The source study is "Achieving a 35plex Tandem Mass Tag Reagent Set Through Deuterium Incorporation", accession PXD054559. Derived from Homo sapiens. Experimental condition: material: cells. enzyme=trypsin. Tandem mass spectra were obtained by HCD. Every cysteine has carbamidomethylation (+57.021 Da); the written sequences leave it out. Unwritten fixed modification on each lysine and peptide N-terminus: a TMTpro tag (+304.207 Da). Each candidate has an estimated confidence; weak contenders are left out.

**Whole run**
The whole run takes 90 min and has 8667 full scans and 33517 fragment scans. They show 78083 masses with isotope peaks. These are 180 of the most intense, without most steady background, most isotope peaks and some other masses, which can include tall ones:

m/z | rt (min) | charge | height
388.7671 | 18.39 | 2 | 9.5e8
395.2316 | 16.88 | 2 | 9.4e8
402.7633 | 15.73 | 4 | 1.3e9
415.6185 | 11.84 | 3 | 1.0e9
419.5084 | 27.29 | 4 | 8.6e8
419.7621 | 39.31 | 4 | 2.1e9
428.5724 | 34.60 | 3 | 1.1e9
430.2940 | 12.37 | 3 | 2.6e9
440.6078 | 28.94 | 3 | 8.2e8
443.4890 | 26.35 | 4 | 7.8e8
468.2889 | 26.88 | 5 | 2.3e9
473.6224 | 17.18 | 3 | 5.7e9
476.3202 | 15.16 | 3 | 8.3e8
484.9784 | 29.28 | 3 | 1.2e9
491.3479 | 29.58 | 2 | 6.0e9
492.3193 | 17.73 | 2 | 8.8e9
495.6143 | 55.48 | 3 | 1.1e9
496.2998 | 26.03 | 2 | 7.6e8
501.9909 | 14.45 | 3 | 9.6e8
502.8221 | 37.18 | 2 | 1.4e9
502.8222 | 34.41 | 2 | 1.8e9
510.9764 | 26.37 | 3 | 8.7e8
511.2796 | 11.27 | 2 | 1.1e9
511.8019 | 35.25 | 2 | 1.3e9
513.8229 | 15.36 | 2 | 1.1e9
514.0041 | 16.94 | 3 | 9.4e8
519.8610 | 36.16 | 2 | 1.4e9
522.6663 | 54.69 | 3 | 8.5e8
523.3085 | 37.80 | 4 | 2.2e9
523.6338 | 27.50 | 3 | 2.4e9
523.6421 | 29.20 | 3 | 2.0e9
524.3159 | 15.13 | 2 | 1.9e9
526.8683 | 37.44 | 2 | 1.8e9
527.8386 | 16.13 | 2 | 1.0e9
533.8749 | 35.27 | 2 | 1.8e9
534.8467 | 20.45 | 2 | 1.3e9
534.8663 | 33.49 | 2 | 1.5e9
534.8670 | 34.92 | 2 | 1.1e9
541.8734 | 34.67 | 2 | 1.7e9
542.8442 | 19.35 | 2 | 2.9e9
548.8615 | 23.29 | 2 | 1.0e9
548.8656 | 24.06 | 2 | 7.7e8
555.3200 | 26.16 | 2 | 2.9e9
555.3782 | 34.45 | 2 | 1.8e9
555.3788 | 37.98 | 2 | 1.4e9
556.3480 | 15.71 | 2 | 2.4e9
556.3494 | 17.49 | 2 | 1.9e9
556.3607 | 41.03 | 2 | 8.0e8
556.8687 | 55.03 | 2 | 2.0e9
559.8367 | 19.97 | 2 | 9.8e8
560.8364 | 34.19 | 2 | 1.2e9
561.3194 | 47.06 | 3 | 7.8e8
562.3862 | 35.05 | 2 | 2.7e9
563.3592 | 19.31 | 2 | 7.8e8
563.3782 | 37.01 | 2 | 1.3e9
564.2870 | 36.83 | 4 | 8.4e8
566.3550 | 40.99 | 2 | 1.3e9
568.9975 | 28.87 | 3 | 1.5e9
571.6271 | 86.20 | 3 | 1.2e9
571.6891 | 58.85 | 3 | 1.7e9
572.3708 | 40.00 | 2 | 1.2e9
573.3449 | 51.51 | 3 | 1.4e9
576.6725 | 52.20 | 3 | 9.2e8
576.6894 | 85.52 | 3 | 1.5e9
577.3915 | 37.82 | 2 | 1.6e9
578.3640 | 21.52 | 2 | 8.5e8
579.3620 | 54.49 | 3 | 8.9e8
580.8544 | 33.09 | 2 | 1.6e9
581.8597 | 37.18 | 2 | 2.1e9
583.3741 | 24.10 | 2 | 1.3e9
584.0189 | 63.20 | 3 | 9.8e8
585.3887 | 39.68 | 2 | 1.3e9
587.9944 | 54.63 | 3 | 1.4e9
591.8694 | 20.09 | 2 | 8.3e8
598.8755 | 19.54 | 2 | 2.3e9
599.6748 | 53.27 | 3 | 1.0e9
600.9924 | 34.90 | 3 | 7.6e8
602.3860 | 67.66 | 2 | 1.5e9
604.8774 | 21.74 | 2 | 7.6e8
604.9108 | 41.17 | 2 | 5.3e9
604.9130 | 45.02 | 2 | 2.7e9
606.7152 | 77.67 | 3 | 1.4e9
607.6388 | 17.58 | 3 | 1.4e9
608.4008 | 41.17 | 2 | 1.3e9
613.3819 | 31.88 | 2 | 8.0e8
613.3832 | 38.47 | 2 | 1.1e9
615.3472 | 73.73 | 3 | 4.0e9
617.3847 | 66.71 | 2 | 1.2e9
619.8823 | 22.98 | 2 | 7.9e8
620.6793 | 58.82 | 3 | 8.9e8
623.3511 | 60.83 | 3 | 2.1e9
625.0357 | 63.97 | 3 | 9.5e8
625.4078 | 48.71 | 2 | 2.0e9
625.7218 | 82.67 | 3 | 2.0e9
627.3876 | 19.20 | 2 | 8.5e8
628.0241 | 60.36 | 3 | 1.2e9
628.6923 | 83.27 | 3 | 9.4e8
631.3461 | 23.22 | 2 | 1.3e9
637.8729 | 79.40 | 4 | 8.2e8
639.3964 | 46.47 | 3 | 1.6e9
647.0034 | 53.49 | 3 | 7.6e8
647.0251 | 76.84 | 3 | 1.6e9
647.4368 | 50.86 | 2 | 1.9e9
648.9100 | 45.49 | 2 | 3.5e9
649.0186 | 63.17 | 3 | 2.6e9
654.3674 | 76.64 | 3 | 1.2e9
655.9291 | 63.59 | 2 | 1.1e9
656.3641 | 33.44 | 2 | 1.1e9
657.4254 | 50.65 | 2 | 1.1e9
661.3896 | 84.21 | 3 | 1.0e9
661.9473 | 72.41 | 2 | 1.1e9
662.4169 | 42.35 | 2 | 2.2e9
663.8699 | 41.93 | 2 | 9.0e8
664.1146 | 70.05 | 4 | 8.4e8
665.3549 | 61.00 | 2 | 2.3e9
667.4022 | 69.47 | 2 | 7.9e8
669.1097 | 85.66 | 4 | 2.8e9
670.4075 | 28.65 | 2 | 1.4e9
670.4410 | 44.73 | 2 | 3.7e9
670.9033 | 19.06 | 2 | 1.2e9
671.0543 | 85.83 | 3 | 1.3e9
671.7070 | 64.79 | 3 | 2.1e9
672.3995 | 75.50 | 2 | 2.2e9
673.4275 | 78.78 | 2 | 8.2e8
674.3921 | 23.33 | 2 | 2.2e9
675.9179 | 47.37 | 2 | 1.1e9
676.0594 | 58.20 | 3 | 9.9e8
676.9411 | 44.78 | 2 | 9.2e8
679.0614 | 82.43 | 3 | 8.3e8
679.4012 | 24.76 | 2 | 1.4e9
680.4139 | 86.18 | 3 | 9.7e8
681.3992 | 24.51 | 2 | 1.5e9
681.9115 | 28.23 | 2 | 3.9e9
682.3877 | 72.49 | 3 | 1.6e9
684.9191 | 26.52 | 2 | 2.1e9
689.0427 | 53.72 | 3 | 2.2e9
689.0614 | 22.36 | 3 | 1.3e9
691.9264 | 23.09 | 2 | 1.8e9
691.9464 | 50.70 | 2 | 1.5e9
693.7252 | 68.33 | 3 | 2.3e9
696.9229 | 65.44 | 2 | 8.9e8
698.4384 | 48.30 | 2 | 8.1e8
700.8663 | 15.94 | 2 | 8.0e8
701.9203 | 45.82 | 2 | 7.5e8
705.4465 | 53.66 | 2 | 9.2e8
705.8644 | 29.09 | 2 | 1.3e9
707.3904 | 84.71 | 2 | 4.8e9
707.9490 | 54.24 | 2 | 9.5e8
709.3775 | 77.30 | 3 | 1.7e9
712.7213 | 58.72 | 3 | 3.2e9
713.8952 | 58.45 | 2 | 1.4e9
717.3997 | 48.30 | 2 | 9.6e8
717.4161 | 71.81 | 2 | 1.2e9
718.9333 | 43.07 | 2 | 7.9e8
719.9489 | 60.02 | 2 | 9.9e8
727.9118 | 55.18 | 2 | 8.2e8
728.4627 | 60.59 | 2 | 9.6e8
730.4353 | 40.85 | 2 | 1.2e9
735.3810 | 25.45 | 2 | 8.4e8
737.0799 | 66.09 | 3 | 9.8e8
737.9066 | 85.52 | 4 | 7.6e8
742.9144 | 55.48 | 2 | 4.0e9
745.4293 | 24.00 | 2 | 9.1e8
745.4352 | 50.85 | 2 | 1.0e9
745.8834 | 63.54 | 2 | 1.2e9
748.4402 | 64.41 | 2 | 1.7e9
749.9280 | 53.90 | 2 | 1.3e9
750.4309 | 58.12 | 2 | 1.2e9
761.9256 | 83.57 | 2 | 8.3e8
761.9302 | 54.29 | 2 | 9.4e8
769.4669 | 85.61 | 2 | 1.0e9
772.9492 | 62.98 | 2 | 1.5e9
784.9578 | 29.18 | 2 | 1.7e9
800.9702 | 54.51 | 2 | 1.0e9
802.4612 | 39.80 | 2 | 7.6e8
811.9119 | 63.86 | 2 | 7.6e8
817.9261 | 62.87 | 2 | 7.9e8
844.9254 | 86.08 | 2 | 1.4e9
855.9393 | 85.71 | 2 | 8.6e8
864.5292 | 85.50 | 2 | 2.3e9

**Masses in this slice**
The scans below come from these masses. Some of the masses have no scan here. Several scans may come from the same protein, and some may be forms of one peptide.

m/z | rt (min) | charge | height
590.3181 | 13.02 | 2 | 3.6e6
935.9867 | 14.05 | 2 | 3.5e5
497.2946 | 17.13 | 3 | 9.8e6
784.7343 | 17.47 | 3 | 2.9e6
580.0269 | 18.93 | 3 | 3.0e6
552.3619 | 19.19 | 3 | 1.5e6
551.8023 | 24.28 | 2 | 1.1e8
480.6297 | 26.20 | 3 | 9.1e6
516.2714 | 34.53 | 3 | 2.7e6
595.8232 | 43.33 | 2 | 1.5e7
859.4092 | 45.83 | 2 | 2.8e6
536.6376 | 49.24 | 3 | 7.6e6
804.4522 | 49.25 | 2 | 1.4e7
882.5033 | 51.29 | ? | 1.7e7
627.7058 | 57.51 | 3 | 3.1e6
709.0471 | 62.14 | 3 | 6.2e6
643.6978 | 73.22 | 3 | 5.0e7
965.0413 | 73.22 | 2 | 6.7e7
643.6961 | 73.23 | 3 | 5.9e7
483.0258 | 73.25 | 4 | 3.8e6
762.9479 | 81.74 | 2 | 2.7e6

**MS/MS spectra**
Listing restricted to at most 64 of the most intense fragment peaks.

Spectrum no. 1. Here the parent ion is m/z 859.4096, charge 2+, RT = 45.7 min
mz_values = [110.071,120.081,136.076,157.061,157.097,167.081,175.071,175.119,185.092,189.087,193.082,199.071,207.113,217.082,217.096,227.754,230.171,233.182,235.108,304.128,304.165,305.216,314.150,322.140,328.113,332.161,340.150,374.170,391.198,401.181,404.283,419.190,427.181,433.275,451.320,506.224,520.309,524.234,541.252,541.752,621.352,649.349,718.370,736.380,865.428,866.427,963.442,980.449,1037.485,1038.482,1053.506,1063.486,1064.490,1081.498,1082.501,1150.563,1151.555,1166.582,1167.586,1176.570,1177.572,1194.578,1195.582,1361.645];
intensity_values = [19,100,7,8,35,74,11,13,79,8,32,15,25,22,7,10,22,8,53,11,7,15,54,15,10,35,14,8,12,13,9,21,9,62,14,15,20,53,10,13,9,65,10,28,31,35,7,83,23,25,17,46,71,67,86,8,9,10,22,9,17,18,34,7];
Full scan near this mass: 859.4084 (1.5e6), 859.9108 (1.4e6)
Fragment matches:
  193.082 y2 +SS
  340.150 y3 +F
  427.181 y4 +S
  524.234 y5 +P
  433.275 b1 +Q
  520.309 b2 +S
  649.349 b3 +E
  736.380 b4 +S
  865.428 b5 +E
  980.449 b6 +D
  1081.498 b7 +T
  1194.578 b8 +L
  175.071 y2-H2O
  322.140 y3-H2O
  506.224 y5-H2O
  718.370 b4-H2O
  1063.486 b7-H2O
  1176.570 b8-H2O
  1361.645 b10-NH3
  621.352 a3
  1053.506 a7
  1166.582 a8
  157.097 int PS-CO
  167.081 int PS-H2O
  185.092 int PS
  189.087 int SE-CO
  199.071 int SE-H2O
  207.113 int SF-CO
  217.082 int SE
  217.096 int SF-H2O
  235.108 int SF
  314.150 int PSF-H2O
  332.161 int PSF
  419.190 int PSFS
  120.081 imm(F)
  305.216 intact tag
  866.427 b5 M+1
  1082.501 b7 M+1
Suggested sequence: QSESEDTLPSFSS (99%)

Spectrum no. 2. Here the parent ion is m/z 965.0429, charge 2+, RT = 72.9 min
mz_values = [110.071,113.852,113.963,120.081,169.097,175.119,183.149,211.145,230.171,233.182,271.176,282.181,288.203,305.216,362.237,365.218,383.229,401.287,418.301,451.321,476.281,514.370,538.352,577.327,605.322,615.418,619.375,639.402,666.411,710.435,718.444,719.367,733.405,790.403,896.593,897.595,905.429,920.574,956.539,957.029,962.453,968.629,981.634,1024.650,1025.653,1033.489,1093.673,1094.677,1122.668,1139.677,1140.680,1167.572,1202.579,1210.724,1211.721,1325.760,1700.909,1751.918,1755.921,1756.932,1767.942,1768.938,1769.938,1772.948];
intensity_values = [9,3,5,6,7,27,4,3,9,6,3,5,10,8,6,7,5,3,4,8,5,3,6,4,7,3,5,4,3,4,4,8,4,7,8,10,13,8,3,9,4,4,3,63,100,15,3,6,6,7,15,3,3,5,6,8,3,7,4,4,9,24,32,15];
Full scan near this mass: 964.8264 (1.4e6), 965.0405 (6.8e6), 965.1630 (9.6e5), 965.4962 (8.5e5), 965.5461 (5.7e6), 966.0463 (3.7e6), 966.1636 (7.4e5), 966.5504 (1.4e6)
Fragment matches:
  175.119 y1 +R
  288.203 y2 +I
  401.287 y3 +L
  514.370 y4 +L
  615.418 y5 +T
  896.593 y8 +PAI
  1024.650 y10 +GA
  1139.677 y11 +N[Deamidated]
  1210.724 y12 +A
  362.237 b1 +G
  476.281 b2 +N
  605.322 b3 +E
  719.367 b4 +N
  790.403 b5 +A
  905.429 b6 +N[Deamidated]
  962.453 b7 +G
  1033.489 b8 +A
  271.176 y2-NH3
  577.327 a3
  956.539 precursor-NH3++
  282.181 int PAI
  383.229 int PAIT
  305.216 intact tag
  1211.721 y12 M+1
Suggested sequence: GNENAN[Deamidated]GAPAITLLIR (99%)

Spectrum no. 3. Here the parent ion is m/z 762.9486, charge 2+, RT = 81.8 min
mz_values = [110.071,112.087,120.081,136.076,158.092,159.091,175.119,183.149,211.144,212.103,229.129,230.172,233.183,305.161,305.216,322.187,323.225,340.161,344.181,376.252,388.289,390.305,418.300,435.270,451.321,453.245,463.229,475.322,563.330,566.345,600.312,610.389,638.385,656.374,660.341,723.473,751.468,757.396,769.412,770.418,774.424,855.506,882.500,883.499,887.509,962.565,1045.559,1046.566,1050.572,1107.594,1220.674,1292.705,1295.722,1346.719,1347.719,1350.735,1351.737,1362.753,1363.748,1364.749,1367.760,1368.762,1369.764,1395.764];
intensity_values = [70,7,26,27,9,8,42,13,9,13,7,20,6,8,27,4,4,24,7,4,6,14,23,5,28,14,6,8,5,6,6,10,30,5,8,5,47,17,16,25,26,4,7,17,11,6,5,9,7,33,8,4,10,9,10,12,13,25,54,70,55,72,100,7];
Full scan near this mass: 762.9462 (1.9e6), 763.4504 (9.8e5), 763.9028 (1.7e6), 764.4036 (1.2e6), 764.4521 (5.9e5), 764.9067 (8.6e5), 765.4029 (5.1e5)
Fragment matches:
  175.119 y1 +R
  322.187 y2 +F
  435.270 y3 +L
  563.330 y4 +Q
  774.424 y6 +PN
  887.509 y7 +L
  1050.572 y8 +Y
  1107.594 y9 +G
  418.300 b1 +L
  475.322 b2 +G
  638.385 b3 +Y
  751.468 b4 +L
  962.565 b6 +PN
  158.092 y1-NH3
  305.161 y2-NH3
  660.341 y5-NH3
  757.396 y6-NH3
  390.305 a1
  610.389 a3
  723.473 a4
  340.161 int PNQ
  453.245 int LPNQ
  600.312 int PNQLF
  112.087 imm(R-NH3)
  120.081 imm(F)
  136.076 imm(Y)
  305.216 intact tag
Suggested sequence: LGYLPNQLFR (99%)

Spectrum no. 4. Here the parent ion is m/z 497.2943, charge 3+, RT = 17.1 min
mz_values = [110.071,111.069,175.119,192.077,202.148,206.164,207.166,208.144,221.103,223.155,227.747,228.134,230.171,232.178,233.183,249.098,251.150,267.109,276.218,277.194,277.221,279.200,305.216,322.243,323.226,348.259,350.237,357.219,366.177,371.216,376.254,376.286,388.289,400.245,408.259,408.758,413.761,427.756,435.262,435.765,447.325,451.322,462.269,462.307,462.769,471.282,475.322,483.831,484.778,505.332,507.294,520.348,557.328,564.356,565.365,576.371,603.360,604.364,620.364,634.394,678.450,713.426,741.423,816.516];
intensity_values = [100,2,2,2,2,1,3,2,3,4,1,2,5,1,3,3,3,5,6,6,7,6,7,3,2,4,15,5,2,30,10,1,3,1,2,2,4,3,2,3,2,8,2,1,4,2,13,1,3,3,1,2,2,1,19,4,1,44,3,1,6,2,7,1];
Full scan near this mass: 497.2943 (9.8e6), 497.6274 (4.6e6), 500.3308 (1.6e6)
Fragment matches: no ion series assigned
Suggested sequence: unidentified

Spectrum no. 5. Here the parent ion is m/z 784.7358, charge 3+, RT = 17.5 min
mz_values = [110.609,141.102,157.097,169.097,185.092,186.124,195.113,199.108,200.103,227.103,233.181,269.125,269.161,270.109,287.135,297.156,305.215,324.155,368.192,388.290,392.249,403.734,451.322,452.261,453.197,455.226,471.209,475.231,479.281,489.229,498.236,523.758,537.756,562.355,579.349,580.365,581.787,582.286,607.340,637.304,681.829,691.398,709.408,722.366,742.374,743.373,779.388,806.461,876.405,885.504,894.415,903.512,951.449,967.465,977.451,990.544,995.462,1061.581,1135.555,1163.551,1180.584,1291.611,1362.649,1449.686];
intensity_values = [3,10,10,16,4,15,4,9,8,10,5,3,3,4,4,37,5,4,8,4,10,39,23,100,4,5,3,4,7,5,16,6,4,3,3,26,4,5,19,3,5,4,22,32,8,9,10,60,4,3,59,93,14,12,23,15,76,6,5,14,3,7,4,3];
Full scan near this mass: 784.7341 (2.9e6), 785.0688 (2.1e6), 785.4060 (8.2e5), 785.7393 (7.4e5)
Fragment matches:
  451.322 y1 +K
  580.365 y2 +E
  709.408 y3 +E
  806.461 y4 +P
  403.734 y4++
  903.512 y5 +P
  452.261 y5++
  990.544 y6 +S
  1061.581 y7 +A
  392.249 b1 +S
  479.281 b2 +S
  607.340 b3 +Q
  722.366 b4 +D
  779.388 b5 +G
  894.415 b6 +D
  995.462 b7 +T
  1163.551 b9 +PA
  1291.611 b10 +Q
  1362.649 b11 +A
  1449.686 b12 +S
  562.355 y2-H2O
  691.398 y3-H2O
  885.504 y5-H2O
  876.405 b6-H2O
  977.451 b7-H2O
  579.349 a3
  967.465 a7
  1135.555 a9
  141.102 int PA-CO
  157.097 int SP-CO
  169.097 int PA
  185.092 int SP
  195.113 int PP
  199.108 int TP
  200.103 int AQ
  227.103 int PE
  269.125 int QAS-H2O
  287.135 int QAS
  297.156 int PAQ
  324.155 int PPE
  368.192 int PAQA
  453.197 int PPEE
  455.226 int PAQAS
  305.215 intact tag
Suggested sequence: SSQDGDTPAQASPPEEK (99%)

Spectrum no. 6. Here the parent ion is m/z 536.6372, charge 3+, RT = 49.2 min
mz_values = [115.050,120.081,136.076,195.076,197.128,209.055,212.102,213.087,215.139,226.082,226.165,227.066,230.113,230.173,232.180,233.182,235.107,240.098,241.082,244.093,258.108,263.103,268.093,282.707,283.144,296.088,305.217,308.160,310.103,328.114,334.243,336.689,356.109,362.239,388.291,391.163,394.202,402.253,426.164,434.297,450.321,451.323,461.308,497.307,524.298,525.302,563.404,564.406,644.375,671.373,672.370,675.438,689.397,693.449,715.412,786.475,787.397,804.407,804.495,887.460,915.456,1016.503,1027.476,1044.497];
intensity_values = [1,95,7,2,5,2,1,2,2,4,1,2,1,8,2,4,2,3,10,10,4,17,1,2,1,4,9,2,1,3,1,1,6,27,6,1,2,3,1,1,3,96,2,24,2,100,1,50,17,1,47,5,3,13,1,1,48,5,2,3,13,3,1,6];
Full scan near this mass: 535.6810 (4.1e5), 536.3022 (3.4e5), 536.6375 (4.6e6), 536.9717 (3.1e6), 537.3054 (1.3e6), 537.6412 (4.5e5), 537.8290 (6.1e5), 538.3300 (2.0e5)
Fragment matches:
  451.323 y1 +K
  226.165 y1++
  564.406 y2 +L
  282.707 y2++
  693.449 y3 +E
  362.239 b1 +G
  525.302 b2 +Y
  672.370 b3 +F
  787.397 b4 +D
  915.456 b5 +Q
  1044.497 b6 +E
  434.297 y1-NH3
  675.438 y3-H2O
  402.253 y4-H2O++
  1027.476 b6-NH3
  334.243 a1
  497.307 a2
  644.375 a3
  887.460 a5
  1016.503 a6
  230.113 int QE-CO
  235.107 int FD-CO
  240.098 int QE-H2O
  244.093 int DQ
  258.108 int QE
  263.103 int FD
  391.163 int FDQ
  120.081 imm(F)
  136.076 imm(Y)
  305.217 intact tag
Suggested sequence: GYFDQELK (99%)

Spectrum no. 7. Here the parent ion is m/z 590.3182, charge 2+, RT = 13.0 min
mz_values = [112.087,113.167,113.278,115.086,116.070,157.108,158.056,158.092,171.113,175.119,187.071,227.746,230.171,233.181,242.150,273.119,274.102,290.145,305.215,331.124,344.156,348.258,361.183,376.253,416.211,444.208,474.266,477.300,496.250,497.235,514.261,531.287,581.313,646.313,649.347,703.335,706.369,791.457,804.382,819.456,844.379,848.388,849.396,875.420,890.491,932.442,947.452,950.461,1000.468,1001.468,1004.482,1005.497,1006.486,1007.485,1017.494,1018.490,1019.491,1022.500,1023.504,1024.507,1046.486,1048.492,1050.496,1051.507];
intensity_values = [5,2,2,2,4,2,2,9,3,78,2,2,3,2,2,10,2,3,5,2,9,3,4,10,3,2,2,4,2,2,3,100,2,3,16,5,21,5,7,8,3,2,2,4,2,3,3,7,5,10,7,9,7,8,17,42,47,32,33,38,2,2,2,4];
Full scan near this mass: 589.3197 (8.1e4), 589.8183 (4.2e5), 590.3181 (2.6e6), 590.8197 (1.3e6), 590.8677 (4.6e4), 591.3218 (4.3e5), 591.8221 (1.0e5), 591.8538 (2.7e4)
Fragment matches:
  175.119 y1 +R
  290.145 y2 +D
  361.183 y3 +A
  474.266 y4 +L
  531.287 y5 +G
  646.313 y6 +D
  703.335 y7 +G
  804.382 y8 +T
  376.253 b1 +A
  477.300 b2 +T
  649.347 b4 +GD
  706.369 b5 +G
  819.456 b6 +L
  890.491 b7 +A
  157.108 y1-H2O
  158.092 y1-NH3
  273.119 y2-NH3
  344.156 y3-NH3
  514.261 y5-NH3
  348.258 a1
  791.457 a6
  581.313 precursor-H2O++
  171.113 int GL
  187.071 int AD
  242.150 int GLA
  274.102 int TGD
  331.124 int TGDG
  112.087 imm(R-NH3)
  305.215 intact tag
Suggested sequence: ATGDGLADR (99%)

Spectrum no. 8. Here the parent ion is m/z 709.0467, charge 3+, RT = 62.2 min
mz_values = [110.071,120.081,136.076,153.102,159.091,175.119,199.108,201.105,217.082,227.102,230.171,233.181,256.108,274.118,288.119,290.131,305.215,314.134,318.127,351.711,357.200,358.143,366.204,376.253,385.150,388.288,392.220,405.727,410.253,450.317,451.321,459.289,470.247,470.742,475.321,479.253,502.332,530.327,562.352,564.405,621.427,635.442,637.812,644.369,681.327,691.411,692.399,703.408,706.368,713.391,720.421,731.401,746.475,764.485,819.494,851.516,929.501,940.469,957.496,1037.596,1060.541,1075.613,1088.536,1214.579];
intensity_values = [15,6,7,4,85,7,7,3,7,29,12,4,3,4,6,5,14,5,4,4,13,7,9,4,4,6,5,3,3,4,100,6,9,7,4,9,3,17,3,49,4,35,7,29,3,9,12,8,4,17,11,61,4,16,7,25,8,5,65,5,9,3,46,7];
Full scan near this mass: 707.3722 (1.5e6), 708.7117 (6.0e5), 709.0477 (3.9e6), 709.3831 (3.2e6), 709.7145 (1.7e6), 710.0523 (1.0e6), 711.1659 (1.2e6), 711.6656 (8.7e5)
Fragment matches:
  451.321 y1 +K
  564.405 y2 +I
  635.442 y3 +A
  764.485 y4 +E
  851.516 y5 +S
  1037.596 y6 +W
  459.289 b2 +PG
  530.327 b3 +A
  644.369 b4 +N
  731.401 b5 +S
  957.496 b7 +PE
  1088.536 b8 +M
  746.475 y4-H2O
  713.391 b5-H2O
  940.469 b7-NH3
  502.332 a3
  703.408 a5
  929.501 a7
  1060.541 a8
  199.108 int PE-CO
  217.082 int SE
  227.102 int PE
  256.108 int WS-H2O
  274.118 int WS
  288.119 int SEA
  290.131 int MW-CO
  314.134 int SPE
  318.127 int MW
  358.143 int PEM
  159.091 imm(W)
  305.215 intact tag
Suggested sequence: PGANSPEMWSEAIK (99%)

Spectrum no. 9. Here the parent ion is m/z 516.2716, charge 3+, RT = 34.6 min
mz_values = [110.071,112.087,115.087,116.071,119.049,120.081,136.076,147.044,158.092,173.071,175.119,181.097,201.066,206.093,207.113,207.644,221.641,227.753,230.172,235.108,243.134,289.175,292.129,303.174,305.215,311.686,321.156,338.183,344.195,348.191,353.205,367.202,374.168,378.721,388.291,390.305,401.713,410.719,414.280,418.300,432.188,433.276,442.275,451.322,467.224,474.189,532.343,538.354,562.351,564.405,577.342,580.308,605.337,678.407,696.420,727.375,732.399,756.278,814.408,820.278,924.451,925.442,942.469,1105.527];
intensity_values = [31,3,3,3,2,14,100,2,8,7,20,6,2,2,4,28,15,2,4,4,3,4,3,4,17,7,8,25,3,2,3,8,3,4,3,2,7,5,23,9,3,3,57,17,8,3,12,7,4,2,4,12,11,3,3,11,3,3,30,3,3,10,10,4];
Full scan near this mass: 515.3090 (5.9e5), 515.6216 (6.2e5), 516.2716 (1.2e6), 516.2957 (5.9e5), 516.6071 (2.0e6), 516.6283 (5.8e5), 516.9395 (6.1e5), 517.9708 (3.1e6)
Fragment matches:
  175.119 y1 +R
  338.183 y2 +Y
  467.224 y3 +E
  580.308 y4 +L
  727.375 y5 +F
  814.408 y6 +S
  942.469 y7 +Q
  1105.527 y8 +Y
  442.275 b1 +H
  221.641 b1++
  605.337 b2 +Y
  303.174 b2++
  367.202 b3++ +Q
  410.719 b4++ +S
  158.092 y1-NH3
  321.156 y2-NH3
  924.451 y7-H2O
  925.442 y7-NH3
  401.713 b4-H2O++
  414.280 a1
  577.342 a2
  207.113 int SF-CO
  235.108 int SF
  243.134 int LE
  292.129 int YQ
  348.191 int SFL
  110.071 imm(H)
  112.087 imm(R-NH3)
  120.081 imm(F)
  136.076 imm(Y)
  305.215 intact tag
Suggested sequence: HYQSFLEYR (99%)

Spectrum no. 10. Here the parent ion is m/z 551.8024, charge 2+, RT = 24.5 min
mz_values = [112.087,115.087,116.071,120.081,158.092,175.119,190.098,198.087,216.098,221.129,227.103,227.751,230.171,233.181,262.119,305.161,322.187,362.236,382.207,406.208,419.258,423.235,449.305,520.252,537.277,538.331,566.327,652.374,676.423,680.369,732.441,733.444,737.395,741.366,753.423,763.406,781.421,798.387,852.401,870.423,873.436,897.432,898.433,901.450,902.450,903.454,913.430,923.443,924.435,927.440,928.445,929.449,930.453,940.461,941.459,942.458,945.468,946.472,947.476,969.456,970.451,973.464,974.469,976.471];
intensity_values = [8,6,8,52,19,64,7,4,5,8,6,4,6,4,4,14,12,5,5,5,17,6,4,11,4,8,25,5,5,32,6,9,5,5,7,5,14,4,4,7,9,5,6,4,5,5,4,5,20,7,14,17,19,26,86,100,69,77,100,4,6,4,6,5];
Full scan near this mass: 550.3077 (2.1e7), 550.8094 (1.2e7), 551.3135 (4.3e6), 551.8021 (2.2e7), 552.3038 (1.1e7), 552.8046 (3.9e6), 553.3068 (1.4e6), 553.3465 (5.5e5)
Fragment matches:
  175.119 y1 +R
  322.187 y2 +F
  423.235 y3 +T
  537.277 y4 +N
  741.366 y6 +GF
  362.236 b1 +G
  419.258 b2 +G
  566.327 b3 +F
  680.369 b4 +N
  781.421 b5 +T
  158.092 y1-NH3
  305.161 y2-NH3
  406.208 y3-NH3
  520.252 y4-NH3
  763.406 b5-H2O
  538.331 a3
  652.374 a4
  753.423 a5
  112.087 imm(R-NH3)
  120.081 imm(F)
Suggested sequence: GGFNTFR (99%)

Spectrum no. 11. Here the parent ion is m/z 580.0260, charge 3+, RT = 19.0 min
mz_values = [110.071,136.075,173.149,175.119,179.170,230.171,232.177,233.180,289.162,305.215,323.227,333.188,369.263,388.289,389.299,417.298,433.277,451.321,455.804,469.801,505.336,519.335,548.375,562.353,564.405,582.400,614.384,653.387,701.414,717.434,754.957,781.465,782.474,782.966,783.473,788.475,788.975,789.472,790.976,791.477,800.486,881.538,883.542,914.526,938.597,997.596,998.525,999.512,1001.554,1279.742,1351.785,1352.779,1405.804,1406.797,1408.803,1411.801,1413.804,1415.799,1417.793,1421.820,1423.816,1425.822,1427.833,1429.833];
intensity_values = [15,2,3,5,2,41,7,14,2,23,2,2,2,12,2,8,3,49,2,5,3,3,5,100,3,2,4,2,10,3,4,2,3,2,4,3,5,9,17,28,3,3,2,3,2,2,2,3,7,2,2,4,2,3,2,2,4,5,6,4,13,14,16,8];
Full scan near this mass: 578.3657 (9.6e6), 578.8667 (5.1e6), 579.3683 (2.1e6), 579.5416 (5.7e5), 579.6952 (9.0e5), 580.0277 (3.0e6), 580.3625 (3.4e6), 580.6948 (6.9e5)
Fragment matches:
  451.321 y1 +K
  614.384 y2 +Y
  701.414 y3 +S
  800.486 y4 +V
  914.526 y5 +N
  1001.554 y6 +S
  369.263 b1++ +K
  938.597 b3 +SN
  469.801 b3++
  519.335 b4++ +V
  782.474 y4-H2O
  136.075 imm(Y)
  305.215 intact tag
Suggested sequence: KSNVSYK (99%)

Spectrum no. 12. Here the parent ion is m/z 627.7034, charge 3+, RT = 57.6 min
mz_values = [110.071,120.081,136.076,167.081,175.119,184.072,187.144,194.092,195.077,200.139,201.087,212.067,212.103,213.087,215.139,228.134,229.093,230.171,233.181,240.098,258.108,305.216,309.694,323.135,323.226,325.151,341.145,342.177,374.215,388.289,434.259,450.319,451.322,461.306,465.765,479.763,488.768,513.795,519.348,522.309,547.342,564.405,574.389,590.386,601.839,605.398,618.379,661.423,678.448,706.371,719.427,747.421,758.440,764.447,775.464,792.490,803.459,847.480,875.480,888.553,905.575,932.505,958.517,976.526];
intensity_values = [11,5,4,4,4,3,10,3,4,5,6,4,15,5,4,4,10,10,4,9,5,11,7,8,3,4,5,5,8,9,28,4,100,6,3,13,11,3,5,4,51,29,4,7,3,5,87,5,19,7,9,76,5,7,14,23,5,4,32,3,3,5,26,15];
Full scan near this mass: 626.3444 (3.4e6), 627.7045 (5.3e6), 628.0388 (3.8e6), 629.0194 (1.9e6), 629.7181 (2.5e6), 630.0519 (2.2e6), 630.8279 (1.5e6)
Fragment matches:
  451.322 y1 +K
  564.405 y2 +I
  678.448 y3 +N
  792.490 y4 +N
  905.575 y5 +L
  434.259 b1 +E
  547.342 b2 +L
  618.379 b3 +A
  747.421 b4 +E
  875.480 b5 +Q
  976.526 b6 +T
  661.423 y3-NH3
  775.464 y4-NH3
  888.553 y5-NH3
  958.517 b6-H2O
  519.348 a2
  590.386 a3
  719.427 a4
  847.480 a5
  187.144 int TL-CO
  200.139 int LN-CO
  201.087 int AE
  215.139 int TL
  228.134 int LN
  229.093 int NN
  240.098 int EQ-H2O
  258.108 int EQ
  342.177 int LNN
  305.216 intact tag
Suggested sequence: ELAEQTLNNIK (99%)

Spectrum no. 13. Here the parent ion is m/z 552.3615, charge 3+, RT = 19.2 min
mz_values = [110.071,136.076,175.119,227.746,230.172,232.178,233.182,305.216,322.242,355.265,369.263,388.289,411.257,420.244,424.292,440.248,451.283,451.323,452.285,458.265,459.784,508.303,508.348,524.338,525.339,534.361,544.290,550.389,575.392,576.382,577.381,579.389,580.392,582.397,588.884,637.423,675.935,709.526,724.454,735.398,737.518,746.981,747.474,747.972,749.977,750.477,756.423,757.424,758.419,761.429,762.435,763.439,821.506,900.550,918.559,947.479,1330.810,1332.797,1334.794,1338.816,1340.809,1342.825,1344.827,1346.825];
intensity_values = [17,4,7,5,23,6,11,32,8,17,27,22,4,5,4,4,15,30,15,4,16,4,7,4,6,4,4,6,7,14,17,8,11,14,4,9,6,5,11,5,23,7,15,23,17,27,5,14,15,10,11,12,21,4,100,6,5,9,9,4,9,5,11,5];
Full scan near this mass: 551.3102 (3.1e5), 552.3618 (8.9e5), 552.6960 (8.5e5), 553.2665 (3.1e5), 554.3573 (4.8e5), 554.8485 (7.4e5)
Fragment matches:
  451.323 y1 +K
  550.389 y2 +V
  637.423 y3 +S
  724.454 y4 +S
  821.506 y5 +P
  411.257 y5++
  918.559 y6 +P
  459.784 y6++
  737.518 b1 +K
  369.263 b1++
  900.550 y6-H2O
  709.526 a1
  305.216 intact tag
Suggested sequence: KPPSSVK (99%)

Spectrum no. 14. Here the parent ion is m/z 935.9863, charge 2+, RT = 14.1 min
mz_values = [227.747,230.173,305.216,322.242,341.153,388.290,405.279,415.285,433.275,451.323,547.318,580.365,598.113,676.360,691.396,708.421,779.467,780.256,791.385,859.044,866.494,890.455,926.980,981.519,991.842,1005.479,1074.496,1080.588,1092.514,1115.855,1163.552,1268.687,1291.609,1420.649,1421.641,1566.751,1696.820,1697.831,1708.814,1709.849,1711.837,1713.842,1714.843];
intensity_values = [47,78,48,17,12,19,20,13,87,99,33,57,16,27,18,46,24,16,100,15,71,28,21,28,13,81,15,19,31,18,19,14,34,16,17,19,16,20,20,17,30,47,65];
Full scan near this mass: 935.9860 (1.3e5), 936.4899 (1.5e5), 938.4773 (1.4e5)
Fragment matches:
  451.323 y1 +K
  580.365 y2 +E
  708.421 y3 +Q
  779.467 y4 +A
  866.494 y5 +S
  981.519 y6 +D
  1080.588 y7 +V
  433.275 b1 +Q
  547.318 b2 +N
  676.360 b3 +E
  791.385 b4 +D
  890.455 b5 +V
  1005.479 b6 +D
  1092.514 b7 +S
  1163.552 b8 +A
  1291.609 b9 +Q
  1420.649 b10 +E
  691.396 y3-NH3
  1074.496 b7-H2O
  405.279 a1
  926.980 precursor-H2O++
  305.216 intact tag
  1421.641 b10 M+1
Suggested sequence: QNEDVDSAQEK (99%)

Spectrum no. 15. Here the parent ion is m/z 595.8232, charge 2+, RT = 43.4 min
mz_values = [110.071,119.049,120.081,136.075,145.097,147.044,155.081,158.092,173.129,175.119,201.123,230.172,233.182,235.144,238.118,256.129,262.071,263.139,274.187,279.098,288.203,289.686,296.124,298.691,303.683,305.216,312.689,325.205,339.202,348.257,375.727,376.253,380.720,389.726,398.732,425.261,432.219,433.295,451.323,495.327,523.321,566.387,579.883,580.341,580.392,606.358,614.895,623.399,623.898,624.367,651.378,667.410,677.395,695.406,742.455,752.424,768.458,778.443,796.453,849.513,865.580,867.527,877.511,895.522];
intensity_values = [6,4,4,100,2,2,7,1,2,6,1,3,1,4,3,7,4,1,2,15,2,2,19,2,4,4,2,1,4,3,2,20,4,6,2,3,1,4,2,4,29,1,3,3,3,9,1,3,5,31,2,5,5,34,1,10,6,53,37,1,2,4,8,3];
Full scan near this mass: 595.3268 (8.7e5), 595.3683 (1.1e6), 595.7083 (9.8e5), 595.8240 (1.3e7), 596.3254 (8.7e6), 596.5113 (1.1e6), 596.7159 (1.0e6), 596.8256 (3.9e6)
Fragment matches:
  296.124 y2 +YN
  376.253 b1 +A
  523.321 b2 +F
  624.367 b3 +T
  695.406 b4 +A
  796.453 b5 +T
  895.522 b6 +V
  279.098 y2-NH3
  606.358 b3-H2O
  677.395 b4-H2O
  778.443 b5-H2O
  877.511 b6-H2O
  348.257 a1
  495.327 a2
  667.410 a4
  768.458 a5
  867.527 a6
  173.129 int TV-CO
  201.123 int TV
  235.144 int VY-CO
  263.139 int VY
  120.081 imm(F)
  136.075 imm(Y)
  305.216 intact tag
Suggested sequence: AFTATVYN (99%)

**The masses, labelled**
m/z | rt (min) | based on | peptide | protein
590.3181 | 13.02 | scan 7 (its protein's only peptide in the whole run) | ATGDGLADR | AKAP17A (rests on one peptide)
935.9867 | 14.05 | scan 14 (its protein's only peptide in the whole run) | QNEDVDSAQEK | CNOT8 (rests on one peptide)
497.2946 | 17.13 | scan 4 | unknown | -
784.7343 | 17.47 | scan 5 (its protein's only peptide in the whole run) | SSQDGDTPAQASPPEEK | ARHGAP27 (rests on one peptide)
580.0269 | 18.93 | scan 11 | KSNVSYK | SUPT16H
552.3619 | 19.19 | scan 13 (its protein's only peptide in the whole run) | KPPSSVK | GAS2L3 (rests on one peptide)
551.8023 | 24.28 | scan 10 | GGFNTFR | DDX5
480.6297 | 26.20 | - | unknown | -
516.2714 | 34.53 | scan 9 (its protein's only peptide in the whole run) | HYQSFLEYR | COMT (rests on one peptide)
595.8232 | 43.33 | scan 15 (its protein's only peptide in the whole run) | AFTATVYN | SPC25 (rests on one peptide)
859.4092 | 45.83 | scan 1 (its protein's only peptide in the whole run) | QSESEDTLPSFSS | PLEKHA3 (rests on one peptide)
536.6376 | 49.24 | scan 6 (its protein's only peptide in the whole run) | GYFDQELK | MRPL49 (rests on one peptide)
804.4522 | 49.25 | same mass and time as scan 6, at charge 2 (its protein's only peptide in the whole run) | GYFDQELK | MRPL49 (rests on one peptide)
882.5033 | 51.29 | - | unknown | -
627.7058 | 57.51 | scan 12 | ELAEQTLNNIK | DDX1
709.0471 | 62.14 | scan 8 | PGANSPEMWSEAIK | DDX1
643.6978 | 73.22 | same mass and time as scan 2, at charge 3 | GNENAN[Deamidated]GAPAITLLIR | SUPT16H
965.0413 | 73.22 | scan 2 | GNENAN[Deamidated]GAPAITLLIR | SUPT16H
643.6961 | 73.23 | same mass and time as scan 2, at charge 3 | GNENAN[Deamidated]GAPAITLLIR | SUPT16H
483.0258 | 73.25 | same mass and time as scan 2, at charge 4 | GNENAN[Deamidated]GAPAITLLIR | SUPT16H
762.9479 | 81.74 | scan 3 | LGYLPNQLFR | DDX1

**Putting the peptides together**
- Scans 2 and 11: 2 peptides of FACT complex subunit SPT16 (SUPT16H, Q9Y5B9). These scans cover residues 93-108 and 507-513 of its 1047 residues.
- Scans 3, 8 and 12: 3 peptides of ATP-dependent RNA helicase DDX1 (DDX1, Q92499). These scans cover residues 297-307, 477-490 and 729-738 of its 740 residues.